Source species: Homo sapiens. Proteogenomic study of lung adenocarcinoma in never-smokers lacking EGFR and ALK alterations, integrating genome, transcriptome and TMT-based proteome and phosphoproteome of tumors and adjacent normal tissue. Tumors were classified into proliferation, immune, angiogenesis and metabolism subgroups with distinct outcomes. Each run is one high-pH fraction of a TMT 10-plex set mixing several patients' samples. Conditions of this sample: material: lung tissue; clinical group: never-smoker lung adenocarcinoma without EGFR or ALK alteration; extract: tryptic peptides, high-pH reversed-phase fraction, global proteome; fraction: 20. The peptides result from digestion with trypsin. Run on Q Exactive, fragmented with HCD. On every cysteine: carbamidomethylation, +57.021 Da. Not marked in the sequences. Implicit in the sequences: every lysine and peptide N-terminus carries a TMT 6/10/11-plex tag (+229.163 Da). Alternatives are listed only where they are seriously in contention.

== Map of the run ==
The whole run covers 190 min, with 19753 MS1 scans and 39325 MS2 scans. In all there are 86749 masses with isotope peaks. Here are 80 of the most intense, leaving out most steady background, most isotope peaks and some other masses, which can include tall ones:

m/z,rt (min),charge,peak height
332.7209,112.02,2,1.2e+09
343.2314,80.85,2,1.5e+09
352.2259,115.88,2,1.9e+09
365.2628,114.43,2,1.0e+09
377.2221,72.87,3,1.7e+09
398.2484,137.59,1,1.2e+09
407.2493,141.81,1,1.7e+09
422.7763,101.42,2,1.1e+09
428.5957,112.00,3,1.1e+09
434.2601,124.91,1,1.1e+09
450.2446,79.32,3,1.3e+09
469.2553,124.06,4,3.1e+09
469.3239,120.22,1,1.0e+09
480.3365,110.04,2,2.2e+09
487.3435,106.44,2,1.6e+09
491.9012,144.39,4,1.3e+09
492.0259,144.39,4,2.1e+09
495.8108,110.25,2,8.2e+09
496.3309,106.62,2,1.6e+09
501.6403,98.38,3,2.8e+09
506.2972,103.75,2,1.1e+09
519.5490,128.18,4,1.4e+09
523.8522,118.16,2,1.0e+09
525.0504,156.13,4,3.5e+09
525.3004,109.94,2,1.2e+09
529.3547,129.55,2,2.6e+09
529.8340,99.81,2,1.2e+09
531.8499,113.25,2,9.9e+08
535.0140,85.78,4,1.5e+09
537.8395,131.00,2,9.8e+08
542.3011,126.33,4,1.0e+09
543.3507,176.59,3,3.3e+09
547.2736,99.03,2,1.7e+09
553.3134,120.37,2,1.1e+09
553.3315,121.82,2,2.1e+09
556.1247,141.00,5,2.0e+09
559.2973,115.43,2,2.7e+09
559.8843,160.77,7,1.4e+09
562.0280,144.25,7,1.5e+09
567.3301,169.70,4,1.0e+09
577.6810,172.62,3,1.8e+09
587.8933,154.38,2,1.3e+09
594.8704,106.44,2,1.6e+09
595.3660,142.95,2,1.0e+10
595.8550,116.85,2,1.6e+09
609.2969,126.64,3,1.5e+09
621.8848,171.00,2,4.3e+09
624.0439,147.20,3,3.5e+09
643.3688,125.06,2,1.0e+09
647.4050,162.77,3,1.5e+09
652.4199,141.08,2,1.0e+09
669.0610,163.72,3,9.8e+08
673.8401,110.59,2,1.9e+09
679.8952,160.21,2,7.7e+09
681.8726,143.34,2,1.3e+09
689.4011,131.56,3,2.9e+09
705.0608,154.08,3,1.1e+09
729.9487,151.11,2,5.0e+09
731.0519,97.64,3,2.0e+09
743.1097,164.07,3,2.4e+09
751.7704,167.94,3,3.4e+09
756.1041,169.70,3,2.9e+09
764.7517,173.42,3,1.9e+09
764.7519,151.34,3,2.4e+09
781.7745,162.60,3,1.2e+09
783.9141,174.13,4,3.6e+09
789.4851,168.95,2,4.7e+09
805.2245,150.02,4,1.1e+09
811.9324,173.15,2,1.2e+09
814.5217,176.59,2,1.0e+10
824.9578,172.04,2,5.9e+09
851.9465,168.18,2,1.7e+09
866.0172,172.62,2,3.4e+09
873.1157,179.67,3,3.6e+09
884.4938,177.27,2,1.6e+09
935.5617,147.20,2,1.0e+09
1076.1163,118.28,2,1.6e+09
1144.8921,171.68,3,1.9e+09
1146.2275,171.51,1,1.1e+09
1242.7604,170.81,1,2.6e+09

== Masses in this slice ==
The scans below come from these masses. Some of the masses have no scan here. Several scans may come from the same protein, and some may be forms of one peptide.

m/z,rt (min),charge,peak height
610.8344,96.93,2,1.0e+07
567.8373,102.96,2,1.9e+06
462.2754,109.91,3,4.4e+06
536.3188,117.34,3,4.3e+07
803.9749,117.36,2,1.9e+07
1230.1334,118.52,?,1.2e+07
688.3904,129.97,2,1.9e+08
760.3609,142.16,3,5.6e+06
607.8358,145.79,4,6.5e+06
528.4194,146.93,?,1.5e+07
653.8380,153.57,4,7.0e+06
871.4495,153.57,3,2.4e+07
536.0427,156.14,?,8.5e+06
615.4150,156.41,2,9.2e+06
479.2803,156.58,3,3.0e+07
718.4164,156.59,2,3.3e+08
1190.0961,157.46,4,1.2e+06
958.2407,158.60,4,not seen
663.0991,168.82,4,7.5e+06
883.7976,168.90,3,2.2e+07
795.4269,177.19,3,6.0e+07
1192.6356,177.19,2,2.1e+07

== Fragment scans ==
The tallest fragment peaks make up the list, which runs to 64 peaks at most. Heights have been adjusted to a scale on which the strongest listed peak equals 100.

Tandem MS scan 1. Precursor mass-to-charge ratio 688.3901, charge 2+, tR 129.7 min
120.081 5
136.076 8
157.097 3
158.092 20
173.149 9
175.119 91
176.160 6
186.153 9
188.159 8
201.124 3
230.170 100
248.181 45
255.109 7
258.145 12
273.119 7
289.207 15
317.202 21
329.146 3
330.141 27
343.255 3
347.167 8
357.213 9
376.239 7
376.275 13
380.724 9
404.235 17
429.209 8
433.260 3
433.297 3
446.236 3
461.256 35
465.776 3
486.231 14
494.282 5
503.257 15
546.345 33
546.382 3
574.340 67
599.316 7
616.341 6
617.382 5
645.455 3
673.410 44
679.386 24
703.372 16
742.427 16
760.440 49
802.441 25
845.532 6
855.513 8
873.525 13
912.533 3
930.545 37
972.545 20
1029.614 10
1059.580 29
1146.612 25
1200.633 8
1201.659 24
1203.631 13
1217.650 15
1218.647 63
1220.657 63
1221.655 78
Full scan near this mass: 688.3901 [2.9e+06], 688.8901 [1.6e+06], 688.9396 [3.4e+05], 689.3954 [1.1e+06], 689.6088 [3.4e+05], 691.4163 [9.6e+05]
Sequence: SSGIVSLGVGDR
Probability: 99%
Lower-ranked matches: none
Annotation:
120.081 5 none
136.076 8 none
157.097 3 int(GV)
158.092 20 y1-17
173.149 9 none
175.119 91 y1
176.160 6 none
186.153 9 none
188.159 8 none
201.124 3 int(SL)
230.170 100 tag ion
248.181 45 none
255.109 7 none
258.145 12 int(SGI)
273.119 7 y2-17
289.207 15 a1
317.202 21 b1
329.146 3 int(GVGD)
330.141 27 y3-17
343.255 3 none
347.167 8 y3
357.213 9 int(SGIV)
376.239 7 a2
376.275 13 none
380.724 9 none
404.235 17 b2
429.209 8 y4-17
433.260 3 a3
433.297 3 none
446.236 3 y4
461.256 35 b3
465.776 3 none
486.231 14 y5-17
494.282 5 none
503.257 15 y5
546.345 33 a4
546.382 3 none
574.340 67 b4
599.316 7 y6-17
616.341 6 y6
617.382 5 none
645.455 3 none
673.410 44 b5
679.386 24 p-18^2
703.372 16 y7
742.427 16 b6-18
760.440 49 b6
802.441 25 y8
845.532 6 a7
855.513 8 b7-18
873.525 13 b7
912.533 3 b8-18
930.545 37 b8
972.545 20 y10
1029.614 10 b9
1059.580 29 y11
1146.612 25 none
1200.633 8 none
1201.659 24 b11
1203.631 13 none
1217.650 15 none
1218.647 63 none
1220.657 63 none
1221.655 78 none

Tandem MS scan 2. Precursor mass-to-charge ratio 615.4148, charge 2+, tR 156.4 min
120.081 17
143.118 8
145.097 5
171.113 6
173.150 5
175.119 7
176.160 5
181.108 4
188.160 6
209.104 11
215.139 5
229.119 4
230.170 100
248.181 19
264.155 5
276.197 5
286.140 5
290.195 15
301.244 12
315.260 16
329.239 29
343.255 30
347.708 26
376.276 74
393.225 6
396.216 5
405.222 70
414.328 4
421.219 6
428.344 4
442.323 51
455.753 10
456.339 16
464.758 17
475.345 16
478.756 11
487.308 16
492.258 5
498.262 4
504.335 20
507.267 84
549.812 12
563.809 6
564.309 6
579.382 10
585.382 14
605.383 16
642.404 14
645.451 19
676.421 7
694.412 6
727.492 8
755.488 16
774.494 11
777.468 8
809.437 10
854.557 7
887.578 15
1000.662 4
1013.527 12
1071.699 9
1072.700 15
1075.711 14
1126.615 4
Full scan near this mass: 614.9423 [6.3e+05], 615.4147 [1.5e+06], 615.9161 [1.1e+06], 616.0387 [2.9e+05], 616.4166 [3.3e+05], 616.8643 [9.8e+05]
Sequence: LLEGIVK
Probability: 98%
Lower-ranked matches: none
Annotation:
120.081 17 none
143.118 8 none
145.097 5 none
171.113 6 none
173.150 5 none
175.119 7 none
176.160 5 none
181.108 4 none
188.160 6 none
209.104 11 none
215.139 5 none
229.119 4 none
230.170 100 tag ion
248.181 19 none
264.155 5 none
276.197 5 none
286.140 5 none
290.195 15 none
301.244 12 none
315.260 16 a1
329.239 29 none
343.255 30 b1
347.708 26 none
376.276 74 y1
393.225 6 none
396.216 5 none
405.222 70 none
414.328 4 none
421.219 6 none
428.344 4 a2
442.323 51 none
455.753 10 none
456.339 16 b2
464.758 17 none
475.345 16 y2
478.756 11 none
487.308 16 none
492.258 5 none
498.262 4 none
504.335 20 none
507.267 84 none
549.812 12 none
563.809 6 none
564.309 6 none
579.382 10 none
585.382 14 b3
605.383 16 none
642.404 14 b4
645.451 19 y4
676.421 7 none
694.412 6 none
727.492 8 a5
755.488 16 b5
774.494 11 y5
777.468 8 none
809.437 10 none
854.557 7 b6
887.578 15 y6
1000.662 4 none
1013.527 12 none
1071.699 9 none
1072.700 15 none
1075.711 14 none
1126.615 4 none

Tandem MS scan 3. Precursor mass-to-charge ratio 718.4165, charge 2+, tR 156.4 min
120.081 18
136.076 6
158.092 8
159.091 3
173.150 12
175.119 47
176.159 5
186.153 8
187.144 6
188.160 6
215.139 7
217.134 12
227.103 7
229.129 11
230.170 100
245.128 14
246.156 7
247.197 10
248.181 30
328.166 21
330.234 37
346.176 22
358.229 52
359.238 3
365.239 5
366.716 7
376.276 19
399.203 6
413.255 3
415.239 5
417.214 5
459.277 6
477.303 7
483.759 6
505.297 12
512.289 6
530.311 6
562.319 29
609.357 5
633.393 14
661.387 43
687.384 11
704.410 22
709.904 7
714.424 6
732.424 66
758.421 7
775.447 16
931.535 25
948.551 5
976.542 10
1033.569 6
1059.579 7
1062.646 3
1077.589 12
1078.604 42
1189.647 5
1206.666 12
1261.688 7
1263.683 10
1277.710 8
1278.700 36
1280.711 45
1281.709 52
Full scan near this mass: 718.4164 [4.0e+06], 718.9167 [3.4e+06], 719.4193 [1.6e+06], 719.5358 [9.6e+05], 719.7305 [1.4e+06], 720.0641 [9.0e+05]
Sequence: QFGVAPFTIAR
Probability: 99%
Lower-ranked matches: none
Annotation:
120.081 18 immonium F
136.076 6 none
158.092 8 y1-17
159.091 3 none
173.150 12 none
175.119 47 y1
176.159 5 none
186.153 8 none
187.144 6 int(TI-28)
188.160 6 none
215.139 7 int(TI)
217.134 12 int(PF-28)
227.103 7 none
229.129 11 y2-17
230.170 100 tag ion
245.128 14 int(PF)
246.156 7 y2
247.197 10 none
248.181 30 none
328.166 21 int(PFT-18)
330.234 37 a1
346.176 22 int(PFT)
358.229 52 b1
359.238 3 y3
365.239 5 none
366.716 7 none
376.276 19 none
399.203 6 none
413.255 3 none
415.239 5 none
417.214 5 int(APFT)
459.277 6 none
477.303 7 a2
483.759 6 none
505.297 12 b2
512.289 6 none
530.311 6 none
562.319 29 b3
609.357 5 none
633.393 14 a4
661.387 43 b4
687.384 11 y6-17
704.410 22 y6
709.904 7 p-17^2
714.424 6 none
732.424 66 b5
758.421 7 y7-17
775.447 16 y7
931.535 25 y9
948.551 5 a7
976.542 10 b7
1033.569 6 none
1059.579 7 b8-18
1062.646 3 none
1077.589 12 b8
1078.604 42 y10
1189.647 5 none
1206.666 12 none
1261.688 7 none
1263.683 10 none
1277.710 8 none
1278.700 36 none
1280.711 45 none
1281.709 52 none

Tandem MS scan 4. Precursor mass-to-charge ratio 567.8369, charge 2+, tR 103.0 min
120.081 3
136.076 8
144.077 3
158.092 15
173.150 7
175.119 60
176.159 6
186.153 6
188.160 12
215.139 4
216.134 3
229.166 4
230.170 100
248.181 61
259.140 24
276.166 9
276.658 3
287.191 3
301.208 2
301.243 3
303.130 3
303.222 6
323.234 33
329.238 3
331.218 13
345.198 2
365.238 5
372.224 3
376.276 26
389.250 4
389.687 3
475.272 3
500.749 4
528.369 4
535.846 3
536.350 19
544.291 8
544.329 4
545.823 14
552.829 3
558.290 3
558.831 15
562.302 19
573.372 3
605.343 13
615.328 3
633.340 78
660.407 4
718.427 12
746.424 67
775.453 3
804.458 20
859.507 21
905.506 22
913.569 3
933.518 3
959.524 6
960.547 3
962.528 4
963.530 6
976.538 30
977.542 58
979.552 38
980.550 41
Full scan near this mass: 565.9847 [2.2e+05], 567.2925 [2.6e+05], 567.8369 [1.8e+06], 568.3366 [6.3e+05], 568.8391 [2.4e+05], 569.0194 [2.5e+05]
Sequence: TGSSALLTR
Probability: 99%
Lower-ranked matches: none
Annotation:
120.081 3 none
136.076 8 none
144.077 3 none
158.092 15 y1-17
173.150 7 none
175.119 60 y1
176.159 6 none
186.153 6 none
188.160 12 none
215.139 4 none
216.134 3 none
229.166 4 none
230.170 100 tag ion
248.181 61 none
259.140 24 y2-17
276.166 9 y2
276.658 3 none
287.191 3 y5^2
301.208 2 none
301.243 3 none
303.130 3 int(GSSA)
303.222 6 a1
323.234 33 none
329.238 3 none
331.218 13 b1
345.198 2 none
365.238 5 none
372.224 3 y3-17
376.276 26 none
389.250 4 y3
389.687 3 none
475.272 3 b3
500.749 4 none
528.369 4 none
535.846 3 none
536.350 19 none
544.291 8 b4-18
544.329 4 none
545.823 14 none
552.829 3 none
558.290 3 none
558.831 15 p-18^2
562.302 19 b4
573.372 3 y5
605.343 13 a5
615.328 3 b5-18
633.340 78 b5
660.407 4 y6
718.427 12 a6
746.424 67 b6
775.453 3 none
804.458 20 y8
859.507 21 b7
905.506 22 none
913.569 3 none
933.518 3 none
959.524 6 none
960.547 3 b8
962.528 4 none
963.530 6 none
976.538 30 none
977.542 58 none
979.552 38 none
980.550 41 none

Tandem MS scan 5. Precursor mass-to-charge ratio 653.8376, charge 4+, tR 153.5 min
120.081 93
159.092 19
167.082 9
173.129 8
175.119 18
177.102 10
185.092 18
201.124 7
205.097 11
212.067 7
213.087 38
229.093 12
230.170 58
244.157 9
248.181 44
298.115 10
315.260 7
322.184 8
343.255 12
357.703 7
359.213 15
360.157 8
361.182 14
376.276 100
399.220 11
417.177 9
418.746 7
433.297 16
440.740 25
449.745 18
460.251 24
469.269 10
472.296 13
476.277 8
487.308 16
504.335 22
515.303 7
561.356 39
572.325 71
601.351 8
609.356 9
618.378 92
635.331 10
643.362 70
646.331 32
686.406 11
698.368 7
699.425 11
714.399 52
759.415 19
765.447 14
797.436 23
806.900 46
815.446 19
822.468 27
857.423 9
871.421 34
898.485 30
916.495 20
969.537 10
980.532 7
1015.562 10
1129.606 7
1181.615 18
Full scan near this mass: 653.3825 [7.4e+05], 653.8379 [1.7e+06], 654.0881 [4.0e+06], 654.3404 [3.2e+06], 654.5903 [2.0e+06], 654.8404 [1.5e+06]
Sequence: IGGDAATTVNNSTPDFGFGGQK
Probability: 99%
Lower-ranked matches: none
Annotation:
120.081 93 immonium F
159.092 19 none
167.082 9 none
173.129 8 int(TV-28)
175.119 18 none
177.102 10 int(FG-28)
185.092 18 int(PD-28)
201.124 7 int(TV)
205.097 11 int(FG)
212.067 7 none
213.087 38 int(PD)
229.093 12 int(NN)
230.170 58 tag ion
244.157 9 y2-17^2
248.181 44 none
298.115 10 none
315.260 7 a1
322.184 8 none
343.255 12 b1
357.703 7 none
359.213 15 none
360.157 8 int(PDF)
361.182 14 none
376.276 100 y1
399.220 11 none
417.177 9 int(PDFG)
418.746 7 none
433.297 16 none
440.740 25 none
449.745 18 none
460.251 24 none
469.269 10 none
472.296 13 none
476.277 8 none
487.308 16 y2-17
504.335 22 y2
515.303 7 none
561.356 39 y3
572.325 71 b4
601.351 8 y4-17
609.356 9 none
618.378 92 y4
635.331 10 none
643.362 70 b5
646.331 32 none
686.406 11 a6
698.368 7 none
699.425 11 none
714.399 52 b6
759.415 19 none
765.447 14 y5
797.436 23 b7-18
806.900 46 none
815.446 19 b7
822.468 27 y6
857.423 9 none
871.421 34 none
898.485 30 b8-18
916.495 20 b8
969.537 10 y7
980.532 7 none
1015.562 10 b9
1129.606 7 b10
1181.615 18 y9

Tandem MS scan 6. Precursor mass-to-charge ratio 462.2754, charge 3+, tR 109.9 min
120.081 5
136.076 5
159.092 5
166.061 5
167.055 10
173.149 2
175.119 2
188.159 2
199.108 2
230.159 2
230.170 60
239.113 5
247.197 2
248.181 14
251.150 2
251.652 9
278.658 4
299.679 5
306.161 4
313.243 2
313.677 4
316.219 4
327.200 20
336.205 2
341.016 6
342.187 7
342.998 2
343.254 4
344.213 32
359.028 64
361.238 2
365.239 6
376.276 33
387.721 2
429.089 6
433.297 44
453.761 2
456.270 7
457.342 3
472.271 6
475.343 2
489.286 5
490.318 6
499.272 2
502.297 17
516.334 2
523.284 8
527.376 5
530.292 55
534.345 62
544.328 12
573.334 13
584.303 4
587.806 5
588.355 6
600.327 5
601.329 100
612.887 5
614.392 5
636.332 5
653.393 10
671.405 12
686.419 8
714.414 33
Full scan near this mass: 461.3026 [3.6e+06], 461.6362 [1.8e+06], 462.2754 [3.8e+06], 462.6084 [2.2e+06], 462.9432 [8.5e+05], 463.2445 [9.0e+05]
Sequence: NWAIHTGK
Probability: 99%
Lower-ranked matches: none
Annotation:
120.081 5 none
136.076 5 none
159.092 5 immonium W
166.061 5 none
167.055 10 none
173.149 2 none
175.119 2 none
188.159 2 none
199.108 2 none
230.159 2 none
230.170 60 tag ion
239.113 5 int(HT)
247.197 2 none
248.181 14 none
251.150 2 int(IH)
251.652 9 none
278.658 4 none
299.679 5 none
306.161 4 none
313.243 2 none
313.677 4 none
316.219 4 a1
327.200 20 y4-18^2
336.205 2 y4^2
341.016 6 none
342.187 7 none
342.998 2 none
343.254 4 none
344.213 32 b1
359.028 64 none
361.238 2 none
365.239 6 none
376.276 33 y1
387.721 2 none
429.089 6 none
433.297 44 y2
453.761 2 none
456.270 7 p-18^3
457.342 3 none
472.271 6 none
475.343 2 none
489.286 5 none
490.318 6 none
499.272 2 none
502.297 17 a2
516.334 2 y3-18
523.284 8 none
527.376 5 none
530.292 55 b2
534.345 62 y3
544.328 12 none
573.334 13 a3
584.303 4 b3-17
587.806 5 none
588.355 6 none
600.327 5 none
601.329 100 b3
612.887 5 none
614.392 5 none
636.332 5 none
653.393 10 y4-18
671.405 12 y4
686.419 8 a4
714.414 33 b4

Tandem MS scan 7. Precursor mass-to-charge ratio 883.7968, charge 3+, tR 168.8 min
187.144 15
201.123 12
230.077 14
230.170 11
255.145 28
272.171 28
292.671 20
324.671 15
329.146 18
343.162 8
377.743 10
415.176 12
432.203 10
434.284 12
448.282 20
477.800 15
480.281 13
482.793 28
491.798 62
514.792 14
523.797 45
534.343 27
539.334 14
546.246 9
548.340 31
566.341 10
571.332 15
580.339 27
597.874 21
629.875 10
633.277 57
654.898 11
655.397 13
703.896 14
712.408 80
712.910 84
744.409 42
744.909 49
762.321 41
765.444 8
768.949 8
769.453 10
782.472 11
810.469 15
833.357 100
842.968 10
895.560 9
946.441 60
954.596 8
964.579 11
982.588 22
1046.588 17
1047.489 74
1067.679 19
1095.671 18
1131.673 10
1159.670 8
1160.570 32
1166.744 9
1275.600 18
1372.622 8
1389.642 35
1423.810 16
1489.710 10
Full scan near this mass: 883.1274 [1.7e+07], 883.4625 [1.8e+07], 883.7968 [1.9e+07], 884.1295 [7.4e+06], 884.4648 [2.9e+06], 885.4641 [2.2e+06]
Sequence: M[Oxidation]RDVVLSIVNDLTIAESNCPR as its M+2 isotope
Probability: 99%
Lower-ranked matches: none
Annotation:
187.144 15 none
201.123 12 int(LS)
230.077 14 int(ND)
230.170 11 tag ion
255.145 28 y2-17
272.171 28 y2
292.671 20 none
324.671 15 b3^2
329.146 18 int(VND)
343.162 8 int(NDL)
377.743 10 none
415.176 12 y3-17
432.203 10 y3
434.284 12 none
448.282 20 none
477.800 15 none
480.281 13 b6^2
482.793 28 none
491.798 62 none
514.792 14 b7-18^2
523.797 45 b7^2
534.343 27 none
539.334 14 none
546.246 9 y4
548.340 31 none
566.341 10 none
571.332 15 b8-18^2
580.339 27 b8^2
597.874 21 none
629.875 10 b9^2
633.277 57 y5
654.898 11 none
655.397 13 none
703.896 14 none
712.408 80 none
712.910 84 none
744.409 42 b11^2
744.909 49 b11^2 13C
762.321 41 y6
765.444 8 none
768.949 8 none
769.453 10 none
782.472 11 b5-64
810.469 15 none
833.357 100 y7
842.968 10 b13-17^2
895.560 9 b6-64
946.441 60 y8
954.596 8 none
964.579 11 none
982.588 22 b7-64
1046.588 17 b7
1047.489 74 y9
1067.679 19 none
1095.671 18 b8-64
1131.673 10 a8
1159.670 8 b8
1160.570 32 y10
1166.744 9 none
1275.600 18 y11
1372.622 8 y12-17
1389.642 35 y12
1423.810 16 b11-64
1489.710 10 none

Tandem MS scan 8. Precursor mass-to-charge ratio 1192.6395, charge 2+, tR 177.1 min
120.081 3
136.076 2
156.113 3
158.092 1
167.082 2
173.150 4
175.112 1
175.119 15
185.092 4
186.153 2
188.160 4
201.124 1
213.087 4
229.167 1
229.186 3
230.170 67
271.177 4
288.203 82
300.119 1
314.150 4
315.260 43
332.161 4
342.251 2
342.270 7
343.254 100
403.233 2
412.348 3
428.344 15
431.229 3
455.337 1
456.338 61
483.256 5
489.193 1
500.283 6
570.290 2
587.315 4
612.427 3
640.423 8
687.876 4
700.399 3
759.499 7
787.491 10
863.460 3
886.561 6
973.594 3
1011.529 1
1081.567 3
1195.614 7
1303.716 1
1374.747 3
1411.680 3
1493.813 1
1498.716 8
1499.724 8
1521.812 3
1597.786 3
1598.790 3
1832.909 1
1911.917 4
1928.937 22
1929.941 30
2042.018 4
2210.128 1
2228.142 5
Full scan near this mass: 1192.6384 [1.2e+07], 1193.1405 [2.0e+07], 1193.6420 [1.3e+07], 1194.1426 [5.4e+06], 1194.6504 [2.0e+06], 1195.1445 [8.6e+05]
Sequence: LLPSFVSSENAFYLSPDIR
Probability: 99%
Lower-ranked matches: none
Annotation:
120.081 3 immonium F
136.076 2 immonium Y
156.113 3 none
158.092 1 y1-17
167.082 2 int(PS-18)
173.150 4 none
175.112 1 none
175.119 15 y1
185.092 4 int(PS)
186.153 2 none
188.160 4 none
201.124 1 int(LS)
213.087 4 int(PD)
229.167 1 none
229.186 3 none
230.170 67 tag ion
271.177 4 y2-17
288.203 82 y2
300.119 1 int(SPD)
314.150 4 int(PSF-18)
315.260 43 a1
332.161 4 int(PSF)
342.251 2 none
342.270 7 none
343.254 100 b1
403.233 2 y3
412.348 3 none
428.344 15 a2
431.229 3 int(PSFV)
455.337 1 none
456.338 61 b2
483.256 5 y4-17
489.193 1 none
500.283 6 y4
570.290 2 y5-17
587.315 4 y5
612.427 3 a4
640.423 8 b4
687.876 4 none
700.399 3 y6
759.499 7 a5
787.491 10 b5
863.460 3 y7
886.561 6 b6
973.594 3 b7
1011.529 1 none
1081.567 3 y9
1195.614 7 y10
1303.716 1 b10
1374.747 3 b11
1411.680 3 y12
1493.813 1 a12
1498.716 8 y13
1499.724 8 y13 13C
1521.812 3 b12
1597.786 3 y14
1598.790 3 y14 13C
1832.909 1 none
1911.917 4 y17-17
1928.937 22 y17
1929.941 30 y17 13C
2042.018 4 y18
2210.128 1 none
2228.142 5 none

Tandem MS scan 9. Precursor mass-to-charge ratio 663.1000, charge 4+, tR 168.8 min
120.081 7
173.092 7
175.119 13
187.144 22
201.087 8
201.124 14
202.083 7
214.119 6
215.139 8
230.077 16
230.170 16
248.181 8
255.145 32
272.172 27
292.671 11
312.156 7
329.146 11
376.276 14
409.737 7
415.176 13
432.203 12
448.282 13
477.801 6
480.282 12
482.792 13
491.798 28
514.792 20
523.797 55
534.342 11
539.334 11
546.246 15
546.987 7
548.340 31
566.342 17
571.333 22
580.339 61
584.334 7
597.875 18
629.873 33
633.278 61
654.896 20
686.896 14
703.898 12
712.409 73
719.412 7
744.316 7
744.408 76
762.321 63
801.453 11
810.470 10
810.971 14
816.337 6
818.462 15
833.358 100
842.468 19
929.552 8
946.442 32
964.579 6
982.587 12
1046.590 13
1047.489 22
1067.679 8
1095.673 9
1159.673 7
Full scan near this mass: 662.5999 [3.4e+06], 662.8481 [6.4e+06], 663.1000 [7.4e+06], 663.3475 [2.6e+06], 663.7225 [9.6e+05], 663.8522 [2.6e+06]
Sequence: M[Oxidation]RDVVLSIVNDLTIAESNCPR as its M+2 isotope
Probability: 99%
Lower-ranked matches: none
Annotation:
120.081 7 none
173.092 7 int(AE-28)
175.119 13 y1
187.144 22 int(LT-28)
201.087 8 int(AE)
201.124 14 int(LS)
202.083 7 int(SN)
214.119 6 int(VN)
215.139 8 int(LT)
230.077 16 int(ND)
230.170 16 tag ion
248.181 8 none
255.145 32 y2-17
272.172 27 y2
292.671 11 none
312.156 7 none
329.146 11 int(VND)
376.276 14 none
409.737 7 none
415.176 13 y3-17
432.203 12 y3
448.282 13 none
477.801 6 none
480.282 12 b6^2
482.792 13 none
491.798 28 none
514.792 20 b7-18^2
523.797 55 b7^2
534.342 11 none
539.334 11 none
546.246 15 y4
546.987 7 none
548.340 31 none
566.342 17 none
571.333 22 b8-18^2
580.339 61 b8^2
584.334 7 b3-64
597.875 18 none
629.873 33 b9^2
633.278 61 y5
654.896 20 none
686.896 14 b10^2
703.898 12 none
712.409 73 none
719.412 7 none
744.316 7 y6-18
744.408 76 b11^2
762.321 63 y6
801.453 11 none
810.470 10 none
810.971 14 none
816.337 6 y7-17
818.462 15 none
833.358 100 y7
842.468 19 b13-18^2
929.552 8 none
946.442 32 y8
964.579 6 none
982.587 12 b7-64
1046.590 13 b7
1047.489 22 y9
1067.679 8 none
1095.673 9 b8-64
1159.673 7 b8

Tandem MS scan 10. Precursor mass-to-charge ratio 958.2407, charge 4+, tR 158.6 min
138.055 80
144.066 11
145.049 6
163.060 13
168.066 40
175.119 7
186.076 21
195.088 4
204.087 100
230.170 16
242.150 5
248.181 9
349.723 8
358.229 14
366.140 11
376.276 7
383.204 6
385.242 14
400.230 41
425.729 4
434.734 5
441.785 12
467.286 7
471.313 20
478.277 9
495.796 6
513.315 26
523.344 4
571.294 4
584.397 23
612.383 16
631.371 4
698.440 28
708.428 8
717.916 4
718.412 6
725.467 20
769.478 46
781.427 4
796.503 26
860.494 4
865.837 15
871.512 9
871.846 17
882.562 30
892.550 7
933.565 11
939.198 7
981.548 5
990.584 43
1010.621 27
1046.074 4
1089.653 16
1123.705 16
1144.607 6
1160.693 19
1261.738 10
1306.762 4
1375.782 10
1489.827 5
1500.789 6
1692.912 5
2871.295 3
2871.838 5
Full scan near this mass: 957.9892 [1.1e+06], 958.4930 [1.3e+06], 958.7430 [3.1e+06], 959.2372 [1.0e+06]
Sequence: QLINALQIN[Glycan:HexNAc2Hex5]NTAVGHALVLPAGR as its M+1 isotope
Probability: 90%
Lower-ranked matches: none
Annotation:
138.055 80 HexNAc fragment oxonium
144.066 11 HexNAc fragment oxonium
145.049 6 none
163.060 13 none
168.066 40 HexNAc-2H2O oxonium
175.119 7 y1
186.076 21 HexNAc-H2O oxonium
195.088 4 int(GH)
204.087 100 HexNAc oxonium
230.170 16 tag ion
242.150 5 int(LQ)
248.181 9 none
349.723 8 none
358.229 14 b1
366.140 11 HexHexNAc oxonium
376.276 7 none
383.204 6 y4-17
385.242 14 none
400.230 41 y4
425.729 4 none
434.734 5 none
441.785 12 none
467.286 7 y9^2
471.313 20 b2
478.277 9 none
495.796 6 y10^2
513.315 26 y5
523.344 4 none
571.294 4 none
584.397 23 b3
612.383 16 y6
631.371 4 y13^2
698.440 28 b4
708.428 8 none
717.916 4 none
718.412 6 none
725.467 20 y7
769.478 46 b5
781.427 4 none
796.503 26 y8
860.494 4 none
865.837 15 none
871.512 9 Y0^3
871.846 17 Y0^3 13C
882.562 30 b6
892.550 7 none
933.565 11 y9
939.198 7 Y1^3
981.548 5 none
990.584 43 y10
1010.621 27 b7
1046.074 4 none
1089.653 16 y11
1123.705 16 b8
1144.607 6 none
1160.693 19 y12
1261.738 10 y13
1306.762 4 Y0^2
1375.782 10 y14
1489.827 5 y15
1500.789 6 none
1692.912 5 none
2871.295 3 none
2871.838 5 none

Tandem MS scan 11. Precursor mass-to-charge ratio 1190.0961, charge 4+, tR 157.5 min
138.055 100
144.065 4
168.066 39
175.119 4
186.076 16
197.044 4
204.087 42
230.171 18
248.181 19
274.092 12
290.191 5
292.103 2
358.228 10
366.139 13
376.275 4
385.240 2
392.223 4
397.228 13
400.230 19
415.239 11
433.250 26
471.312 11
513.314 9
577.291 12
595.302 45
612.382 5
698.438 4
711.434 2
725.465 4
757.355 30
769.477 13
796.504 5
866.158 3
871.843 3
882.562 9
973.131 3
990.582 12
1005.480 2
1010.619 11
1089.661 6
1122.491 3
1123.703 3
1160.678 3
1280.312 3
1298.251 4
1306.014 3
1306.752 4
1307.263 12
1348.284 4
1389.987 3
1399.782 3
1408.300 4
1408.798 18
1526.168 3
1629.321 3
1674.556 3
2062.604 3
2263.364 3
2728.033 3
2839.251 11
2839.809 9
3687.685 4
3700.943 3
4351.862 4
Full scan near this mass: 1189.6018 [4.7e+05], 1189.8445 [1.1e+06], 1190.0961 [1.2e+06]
Sequence: QLINALQINNTAVGHALVLPAGR carrying about 2143 Da of N-glycan of unsettled composition, taking the precursor as the M+2 isotope peak
Probability: 90%
Lower-ranked matches: none
Annotation:
138.055 100 HexNAc fragment oxonium
144.065 4 HexNAc fragment oxonium
168.066 39 HexNAc-2H2O oxonium
175.119 4 y1
186.076 16 HexNAc-H2O oxonium
197.044 4 none
204.087 42 HexNAc oxonium
230.171 18 tag ion
248.181 19 none
274.092 12 none
290.191 5 none
292.103 2 none
358.228 10 b1
366.139 13 HexHexNAc oxonium
376.275 4 none
385.240 2 none
392.223 4 none
397.228 13 none
400.230 19 y4
415.239 11 none
433.250 26 none
471.312 11 b2
513.314 9 y5
577.291 12 none
595.302 45 none
612.382 5 y6
698.438 4 b4
711.434 2 none
725.465 4 y7
757.355 30 none
769.477 13 b5
796.504 5 y8
866.158 3 none
871.843 3 none
882.562 9 b6
973.131 3 none
990.582 12 y10
1005.480 2 none
1010.619 11 b7
1089.661 6 y11
1122.491 3 none
1123.703 3 b8
1160.678 3 y12
1280.312 3 none
1298.251 4 none
1306.014 3 none
1306.752 4 Y0^2
1307.263 12 none
1348.284 4 none
1389.987 3 none
1399.782 3 none
1408.300 4 Y1^2
1408.798 18 none
1526.168 3 none
1629.321 3 none
1674.556 3 none
2062.604 3 none
2263.364 3 none
2728.033 3 none
2839.251 11 none
2839.809 9 none
3687.685 4 none
3700.943 3 none
4351.862 4 none

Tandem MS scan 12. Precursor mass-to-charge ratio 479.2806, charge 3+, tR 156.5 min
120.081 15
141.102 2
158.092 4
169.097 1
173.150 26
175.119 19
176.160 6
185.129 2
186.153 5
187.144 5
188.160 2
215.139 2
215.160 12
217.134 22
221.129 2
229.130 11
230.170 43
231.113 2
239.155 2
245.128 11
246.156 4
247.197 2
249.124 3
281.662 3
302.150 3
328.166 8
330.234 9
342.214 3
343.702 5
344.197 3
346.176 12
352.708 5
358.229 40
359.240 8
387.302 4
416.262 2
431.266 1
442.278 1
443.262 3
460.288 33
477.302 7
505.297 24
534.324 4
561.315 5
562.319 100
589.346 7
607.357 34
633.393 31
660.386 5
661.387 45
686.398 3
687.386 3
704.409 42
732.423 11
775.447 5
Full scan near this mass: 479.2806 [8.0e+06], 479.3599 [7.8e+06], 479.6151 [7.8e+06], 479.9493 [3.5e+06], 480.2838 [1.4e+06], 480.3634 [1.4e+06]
The same neutral mass as scan 3, at another charge and at about the same time. Shared peaks include that scan's b3, b4, b5, y1, y2, y3, y6 and y7.
Sequence: QFGVAPFTIAR
Probability: 99%
Lower-ranked matches: none
Annotation:
120.081 15 immonium F
141.102 2 int(AP-28)
158.092 4 y1-17
169.097 1 int(AP)
173.150 26 none
175.119 19 y1
176.160 6 none
185.129 2 int(IA)
186.153 5 none
187.144 5 int(TI-28)
188.160 2 none
215.139 2 int(TI)
215.160 12 none
217.134 22 int(PF-28)
221.129 2 int(FT-28)
229.130 11 y2-17
230.170 43 tag ion
231.113 2 int(FT-18)
239.155 2 none
245.128 11 int(PF)
246.156 4 y2
247.197 2 none
249.124 3 int(FT)
281.662 3 none
302.150 3 none
328.166 8 int(PFT-18)
330.234 9 a1
342.214 3 y3-17
343.702 5 y6-18^2
344.197 3 y6-17^2
346.176 12 int(PFT)
352.708 5 y6^2
358.229 40 b1
359.240 8 y3
387.302 4 none
416.262 2 none
431.266 1 none
442.278 1 y4-18
443.262 3 y4-17
460.288 33 y4
477.302 7 a2
505.297 24 b2
534.324 4 a3
561.315 5 none
562.319 100 b3
589.346 7 y5-18
607.357 34 y5
633.393 31 a4
660.386 5 none
661.387 45 b4
686.398 3 y6-18
687.386 3 y6-17
704.409 42 y6
732.423 11 b5
775.447 5 y7

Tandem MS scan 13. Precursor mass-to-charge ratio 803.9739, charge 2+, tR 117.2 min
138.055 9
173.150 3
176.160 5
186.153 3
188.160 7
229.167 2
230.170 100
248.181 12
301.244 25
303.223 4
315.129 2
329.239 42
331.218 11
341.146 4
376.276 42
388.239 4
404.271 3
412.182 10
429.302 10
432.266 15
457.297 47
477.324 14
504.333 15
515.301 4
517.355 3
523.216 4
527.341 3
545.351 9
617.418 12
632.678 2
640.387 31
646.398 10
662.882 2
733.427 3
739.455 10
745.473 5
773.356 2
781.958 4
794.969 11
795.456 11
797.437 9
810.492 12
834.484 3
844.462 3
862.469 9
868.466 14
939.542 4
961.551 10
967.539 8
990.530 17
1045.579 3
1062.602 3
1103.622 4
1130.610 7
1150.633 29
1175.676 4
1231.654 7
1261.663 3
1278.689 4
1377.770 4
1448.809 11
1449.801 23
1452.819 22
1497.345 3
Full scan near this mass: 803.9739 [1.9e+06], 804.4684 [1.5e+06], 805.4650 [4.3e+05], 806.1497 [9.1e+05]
Sequence: TTLTSEQIQK
Probability: 99%
Lower-ranked matches: none
Annotation:
138.055 9 none
173.150 3 none
176.160 5 none
186.153 3 none
188.160 7 none
229.167 2 none
230.170 100 tag ion
248.181 12 none
301.244 25 none
303.223 4 a1
315.129 2 none
329.239 42 none
331.218 11 b1
341.146 4 none
376.276 42 y1
388.239 4 none
404.271 3 a2
412.182 10 none
429.302 10 none
432.266 15 b2
457.297 47 none
477.324 14 none
504.333 15 y2
515.301 4 none
517.355 3 a3
523.216 4 none
527.341 3 b3-18
545.351 9 b3
617.418 12 y3
632.678 2 none
640.387 31 none
646.398 10 b4
662.882 2 none
733.427 3 b5
739.455 10 none
745.473 5 y4
773.356 2 none
781.958 4 none
794.969 11 p-18^2
795.456 11 p-17^2
797.437 9 none
810.492 12 none
834.484 3 none
844.462 3 b6-18
862.469 9 b6
868.466 14 none
939.542 4 none
961.551 10 y6
967.539 8 none
990.530 17 b7
1045.579 3 y7-17
1062.602 3 y7
1103.622 4 b8
1130.610 7 none
1150.633 29 none
1175.676 4 y8
1231.654 7 none
1261.663 3 none
1278.689 4 none
1377.770 4 none
1448.809 11 none
1449.801 23 none
1452.819 22 none
1497.345 3 none

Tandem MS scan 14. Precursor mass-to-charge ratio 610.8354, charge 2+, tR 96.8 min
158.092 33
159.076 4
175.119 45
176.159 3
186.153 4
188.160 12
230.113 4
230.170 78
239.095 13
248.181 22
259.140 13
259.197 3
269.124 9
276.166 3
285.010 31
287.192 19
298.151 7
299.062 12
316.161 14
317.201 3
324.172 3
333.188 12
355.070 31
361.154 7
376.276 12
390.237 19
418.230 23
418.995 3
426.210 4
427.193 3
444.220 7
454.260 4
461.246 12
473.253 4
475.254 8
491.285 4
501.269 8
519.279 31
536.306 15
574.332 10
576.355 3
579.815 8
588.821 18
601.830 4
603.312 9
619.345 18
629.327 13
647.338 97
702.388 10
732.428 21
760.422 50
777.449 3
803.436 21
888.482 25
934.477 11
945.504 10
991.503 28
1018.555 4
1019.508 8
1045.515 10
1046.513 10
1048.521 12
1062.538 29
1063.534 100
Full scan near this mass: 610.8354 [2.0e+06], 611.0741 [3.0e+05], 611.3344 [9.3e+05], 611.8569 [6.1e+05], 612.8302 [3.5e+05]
Sequence: GMTQLQGTR
Probability: 99%
Lower-ranked matches: none
Annotation:
158.092 33 y1-17
159.076 4 int(GT)
175.119 45 y1
176.159 3 none
186.153 4 none
188.160 12 none
230.113 4 int(TQ)
230.170 78 tag ion
239.095 13 none
248.181 22 none
259.140 13 y2-17
259.197 3 a1
269.124 9 none
276.166 3 y2
285.010 31 none
287.192 19 b1
298.151 7 none
299.062 12 none
316.161 14 y3-17
317.201 3 none
324.172 3 none
333.188 12 y3
355.070 31 none
361.154 7 int(MTQ)
376.276 12 none
390.237 19 a2
418.230 23 b2
418.995 3 none
426.210 4 none
427.193 3 none
444.220 7 y4-17
454.260 4 none
461.246 12 y4
473.253 4 none
475.254 8 none
491.285 4 a3
501.269 8 b3-18
519.279 31 b3
536.306 15 none
574.332 10 y5
576.355 3 none
579.815 8 none
588.821 18 none
601.830 4 p-18^2
603.312 9 none
619.345 18 a4
629.327 13 b4-18
647.338 97 b4
702.388 10 y6
732.428 21 a5
760.422 50 b5
777.449 3 none
803.436 21 y7
888.482 25 b6
934.477 11 y8
945.504 10 b7
991.503 28 none
1018.555 4 none
1019.508 8 none
1045.515 10 none
1046.513 10 none
1048.521 12 none
1062.538 29 none
1063.534 100 none

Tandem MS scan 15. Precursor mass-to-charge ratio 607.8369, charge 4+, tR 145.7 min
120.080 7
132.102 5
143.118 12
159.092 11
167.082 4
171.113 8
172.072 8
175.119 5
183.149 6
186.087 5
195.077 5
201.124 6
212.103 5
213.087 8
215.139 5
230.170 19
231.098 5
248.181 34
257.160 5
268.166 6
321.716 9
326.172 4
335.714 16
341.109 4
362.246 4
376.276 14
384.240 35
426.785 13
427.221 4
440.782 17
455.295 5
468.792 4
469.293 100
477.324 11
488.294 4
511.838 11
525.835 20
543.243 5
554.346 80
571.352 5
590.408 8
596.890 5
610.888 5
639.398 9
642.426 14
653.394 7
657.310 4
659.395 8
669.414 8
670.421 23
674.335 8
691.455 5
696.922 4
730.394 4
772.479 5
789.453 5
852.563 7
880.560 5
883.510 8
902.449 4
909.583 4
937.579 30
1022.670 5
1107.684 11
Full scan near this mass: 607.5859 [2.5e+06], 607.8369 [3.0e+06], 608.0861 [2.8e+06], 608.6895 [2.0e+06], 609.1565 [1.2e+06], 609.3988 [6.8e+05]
Sequence: RGGAVPIGIGIGNADITEM[Oxidation]QTI
Probability: 90%
Lower-ranked matches: none
Annotation:
120.080 7 none
132.102 5 y1
143.118 12 int(AV-28)
159.092 11 none
167.082 4 none
171.113 8 int(AV)
172.072 8 int(GN)
175.119 5 none
183.149 6 none
186.087 5 int(NA)
195.077 5 none
201.124 6 none
212.103 5 none
213.087 8 int(TE-18)
215.139 5 y2-18
230.170 19 tag ion
231.098 5 int(TE)
248.181 34 none
257.160 5 none
268.166 6 int(AVP)
321.716 9 none
326.172 4 none
335.714 16 b5^2
341.109 4 none
362.246 4 none
376.276 14 none
384.240 35 b6^2
426.785 13 none
427.221 4 none
440.782 17 b7^2
455.295 5 none
468.792 4 none
469.293 100 b8^2
477.324 11 none
488.294 4 none
511.838 11 none
525.835 20 b9^2
543.243 5 none
554.346 80 b10^2
571.352 5 b4
590.408 8 none
596.890 5 none
610.888 5 b11^2
639.398 9 b12^2
642.426 14 a5
653.394 7 b5-17
657.310 4 none
659.395 8 none
669.414 8 none
670.421 23 b5
674.335 8 y6-64
691.455 5 none
696.922 4 none
730.394 4 none
772.479 5 none
789.453 5 b15^2
852.563 7 a7
880.560 5 b7
883.510 8 none
902.449 4 y8-64
909.583 4 a8
937.579 30 b8
1022.670 5 none
1107.684 11 b10

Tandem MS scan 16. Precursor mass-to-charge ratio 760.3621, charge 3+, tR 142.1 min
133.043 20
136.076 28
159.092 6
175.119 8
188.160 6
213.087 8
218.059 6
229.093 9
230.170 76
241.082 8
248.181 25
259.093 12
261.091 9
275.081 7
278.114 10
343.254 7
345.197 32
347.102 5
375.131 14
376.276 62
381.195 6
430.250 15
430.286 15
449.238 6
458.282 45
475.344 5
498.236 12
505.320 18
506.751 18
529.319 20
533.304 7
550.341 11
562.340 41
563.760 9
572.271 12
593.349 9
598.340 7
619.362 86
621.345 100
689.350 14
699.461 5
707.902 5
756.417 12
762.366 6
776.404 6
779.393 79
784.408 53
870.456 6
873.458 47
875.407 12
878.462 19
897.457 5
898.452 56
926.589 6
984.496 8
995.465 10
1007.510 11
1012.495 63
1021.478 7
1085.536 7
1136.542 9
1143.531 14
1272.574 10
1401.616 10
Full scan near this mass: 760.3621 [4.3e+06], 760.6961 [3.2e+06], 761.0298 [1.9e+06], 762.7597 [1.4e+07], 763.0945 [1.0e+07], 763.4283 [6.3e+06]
Sequence: DIYYNNMEEVCGGEK
Probability: 99%
Lower-ranked matches: none
Annotation:
133.043 20 immonium C(cam)
136.076 28 immonium Y
159.092 6 none
175.119 8 none
188.160 6 none
213.087 8 none
218.059 6 int(CG)
229.093 9 int(NN)
230.170 76 tag ion
241.082 8 int(EE-18)
248.181 25 none
259.093 12 int(EE)
261.091 9 int(ME)
275.081 7 int(CGG)
278.114 10 int(YN)
343.254 7 none
345.197 32 b1
347.102 5 none
375.131 14 int(NME)
376.276 62 y1
381.195 6 y5-18^2
430.250 15 none
430.286 15 a2
449.238 6 none
458.282 45 b2
475.344 5 none
498.236 12 none
505.320 18 y2
506.751 18 none
529.319 20 none
533.304 7 none
550.341 11 none
562.340 41 y3
563.760 9 none
572.271 12 none
593.349 9 a3
598.340 7 none
619.362 86 y4
621.345 100 b3
689.350 14 none
699.461 5 none
707.902 5 none
756.417 12 a4
762.366 6 y5-17
776.404 6 none
779.393 79 y5
784.408 53 b4
870.456 6 a5
873.458 47 none
875.407 12 none
878.462 19 y6
897.457 5 none
898.452 56 b5
926.589 6 none
984.496 8 a6
995.465 10 b6-17
1007.510 11 y7
1012.495 63 b6
1021.478 7 none
1085.536 7 none
1136.542 9 y8
1143.531 14 b7
1272.574 10 b8
1401.616 10 b9

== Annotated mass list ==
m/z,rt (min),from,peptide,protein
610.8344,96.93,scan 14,GMTQLQGTR,COL6A3
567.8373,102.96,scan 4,TGSSALLTR,HADHA
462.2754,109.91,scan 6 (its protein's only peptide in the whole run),NWAIHTGK,IRF2 (rests on one peptide)
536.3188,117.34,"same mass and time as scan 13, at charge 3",TTLTSEQIQK,COL6A3
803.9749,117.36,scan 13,TTLTSEQIQK,COL6A3
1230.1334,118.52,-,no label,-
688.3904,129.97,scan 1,SSGIVSLGVGDR,COL6A3
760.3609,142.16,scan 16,DIYYNNMEEVCGGEK,ATL3
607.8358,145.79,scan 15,RGGAVPIGIGIGNADITEM[Oxidation]QTI,COL6A3
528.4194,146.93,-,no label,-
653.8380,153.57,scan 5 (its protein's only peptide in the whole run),IGGDAATTVNNSTPDFGFGGQK,KHSRP (rests on one peptide)
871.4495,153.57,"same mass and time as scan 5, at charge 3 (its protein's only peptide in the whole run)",IGGDAATTVNNSTPDFGFGGQK,KHSRP (rests on one peptide)
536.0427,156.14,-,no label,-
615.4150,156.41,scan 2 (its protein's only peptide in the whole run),LLEGIVK,NUP42 (rests on one peptide)
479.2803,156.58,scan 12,QFGVAPFTIAR,COL6A3
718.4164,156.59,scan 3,QFGVAPFTIAR,COL6A3
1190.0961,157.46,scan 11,"QLINALQINNTAVGHALVLPAGR plus an N-glycan near 2143 Da; its composition is open, taking the precursor as the M+2 isotope peak",COL6A3
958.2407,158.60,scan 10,QLINALQIN[Glycan:HexNAc2Hex5]NTAVGHALVLPAGR as its M+1 isotope,COL6A3
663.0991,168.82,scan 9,M[Oxidation]RDVVLSIVNDLTIAESNCPR as its M+2 isotope,COL6A3
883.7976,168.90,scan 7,M[Oxidation]RDVVLSIVNDLTIAESNCPR as its M+2 isotope,COL6A3
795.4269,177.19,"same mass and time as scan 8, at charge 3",LLPSFVSSENAFYLSPDIR,COL6A3
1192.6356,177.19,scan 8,LLPSFVSSENAFYLSPDIR,COL6A3

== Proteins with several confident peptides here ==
- Scans 1, 3, 7, 8, 9, 10, 11, 12, 13, 14 and 15: 8 peptides of Collagen alpha-3(VI) chain (COL6A3, P12111). These scans cover residues 1157-1178, 1361-1371, 1409-1418, 1565-1576, 2421-2441, 2550-2572, 2705-2713 and 2815-2833 of its 3177 residues.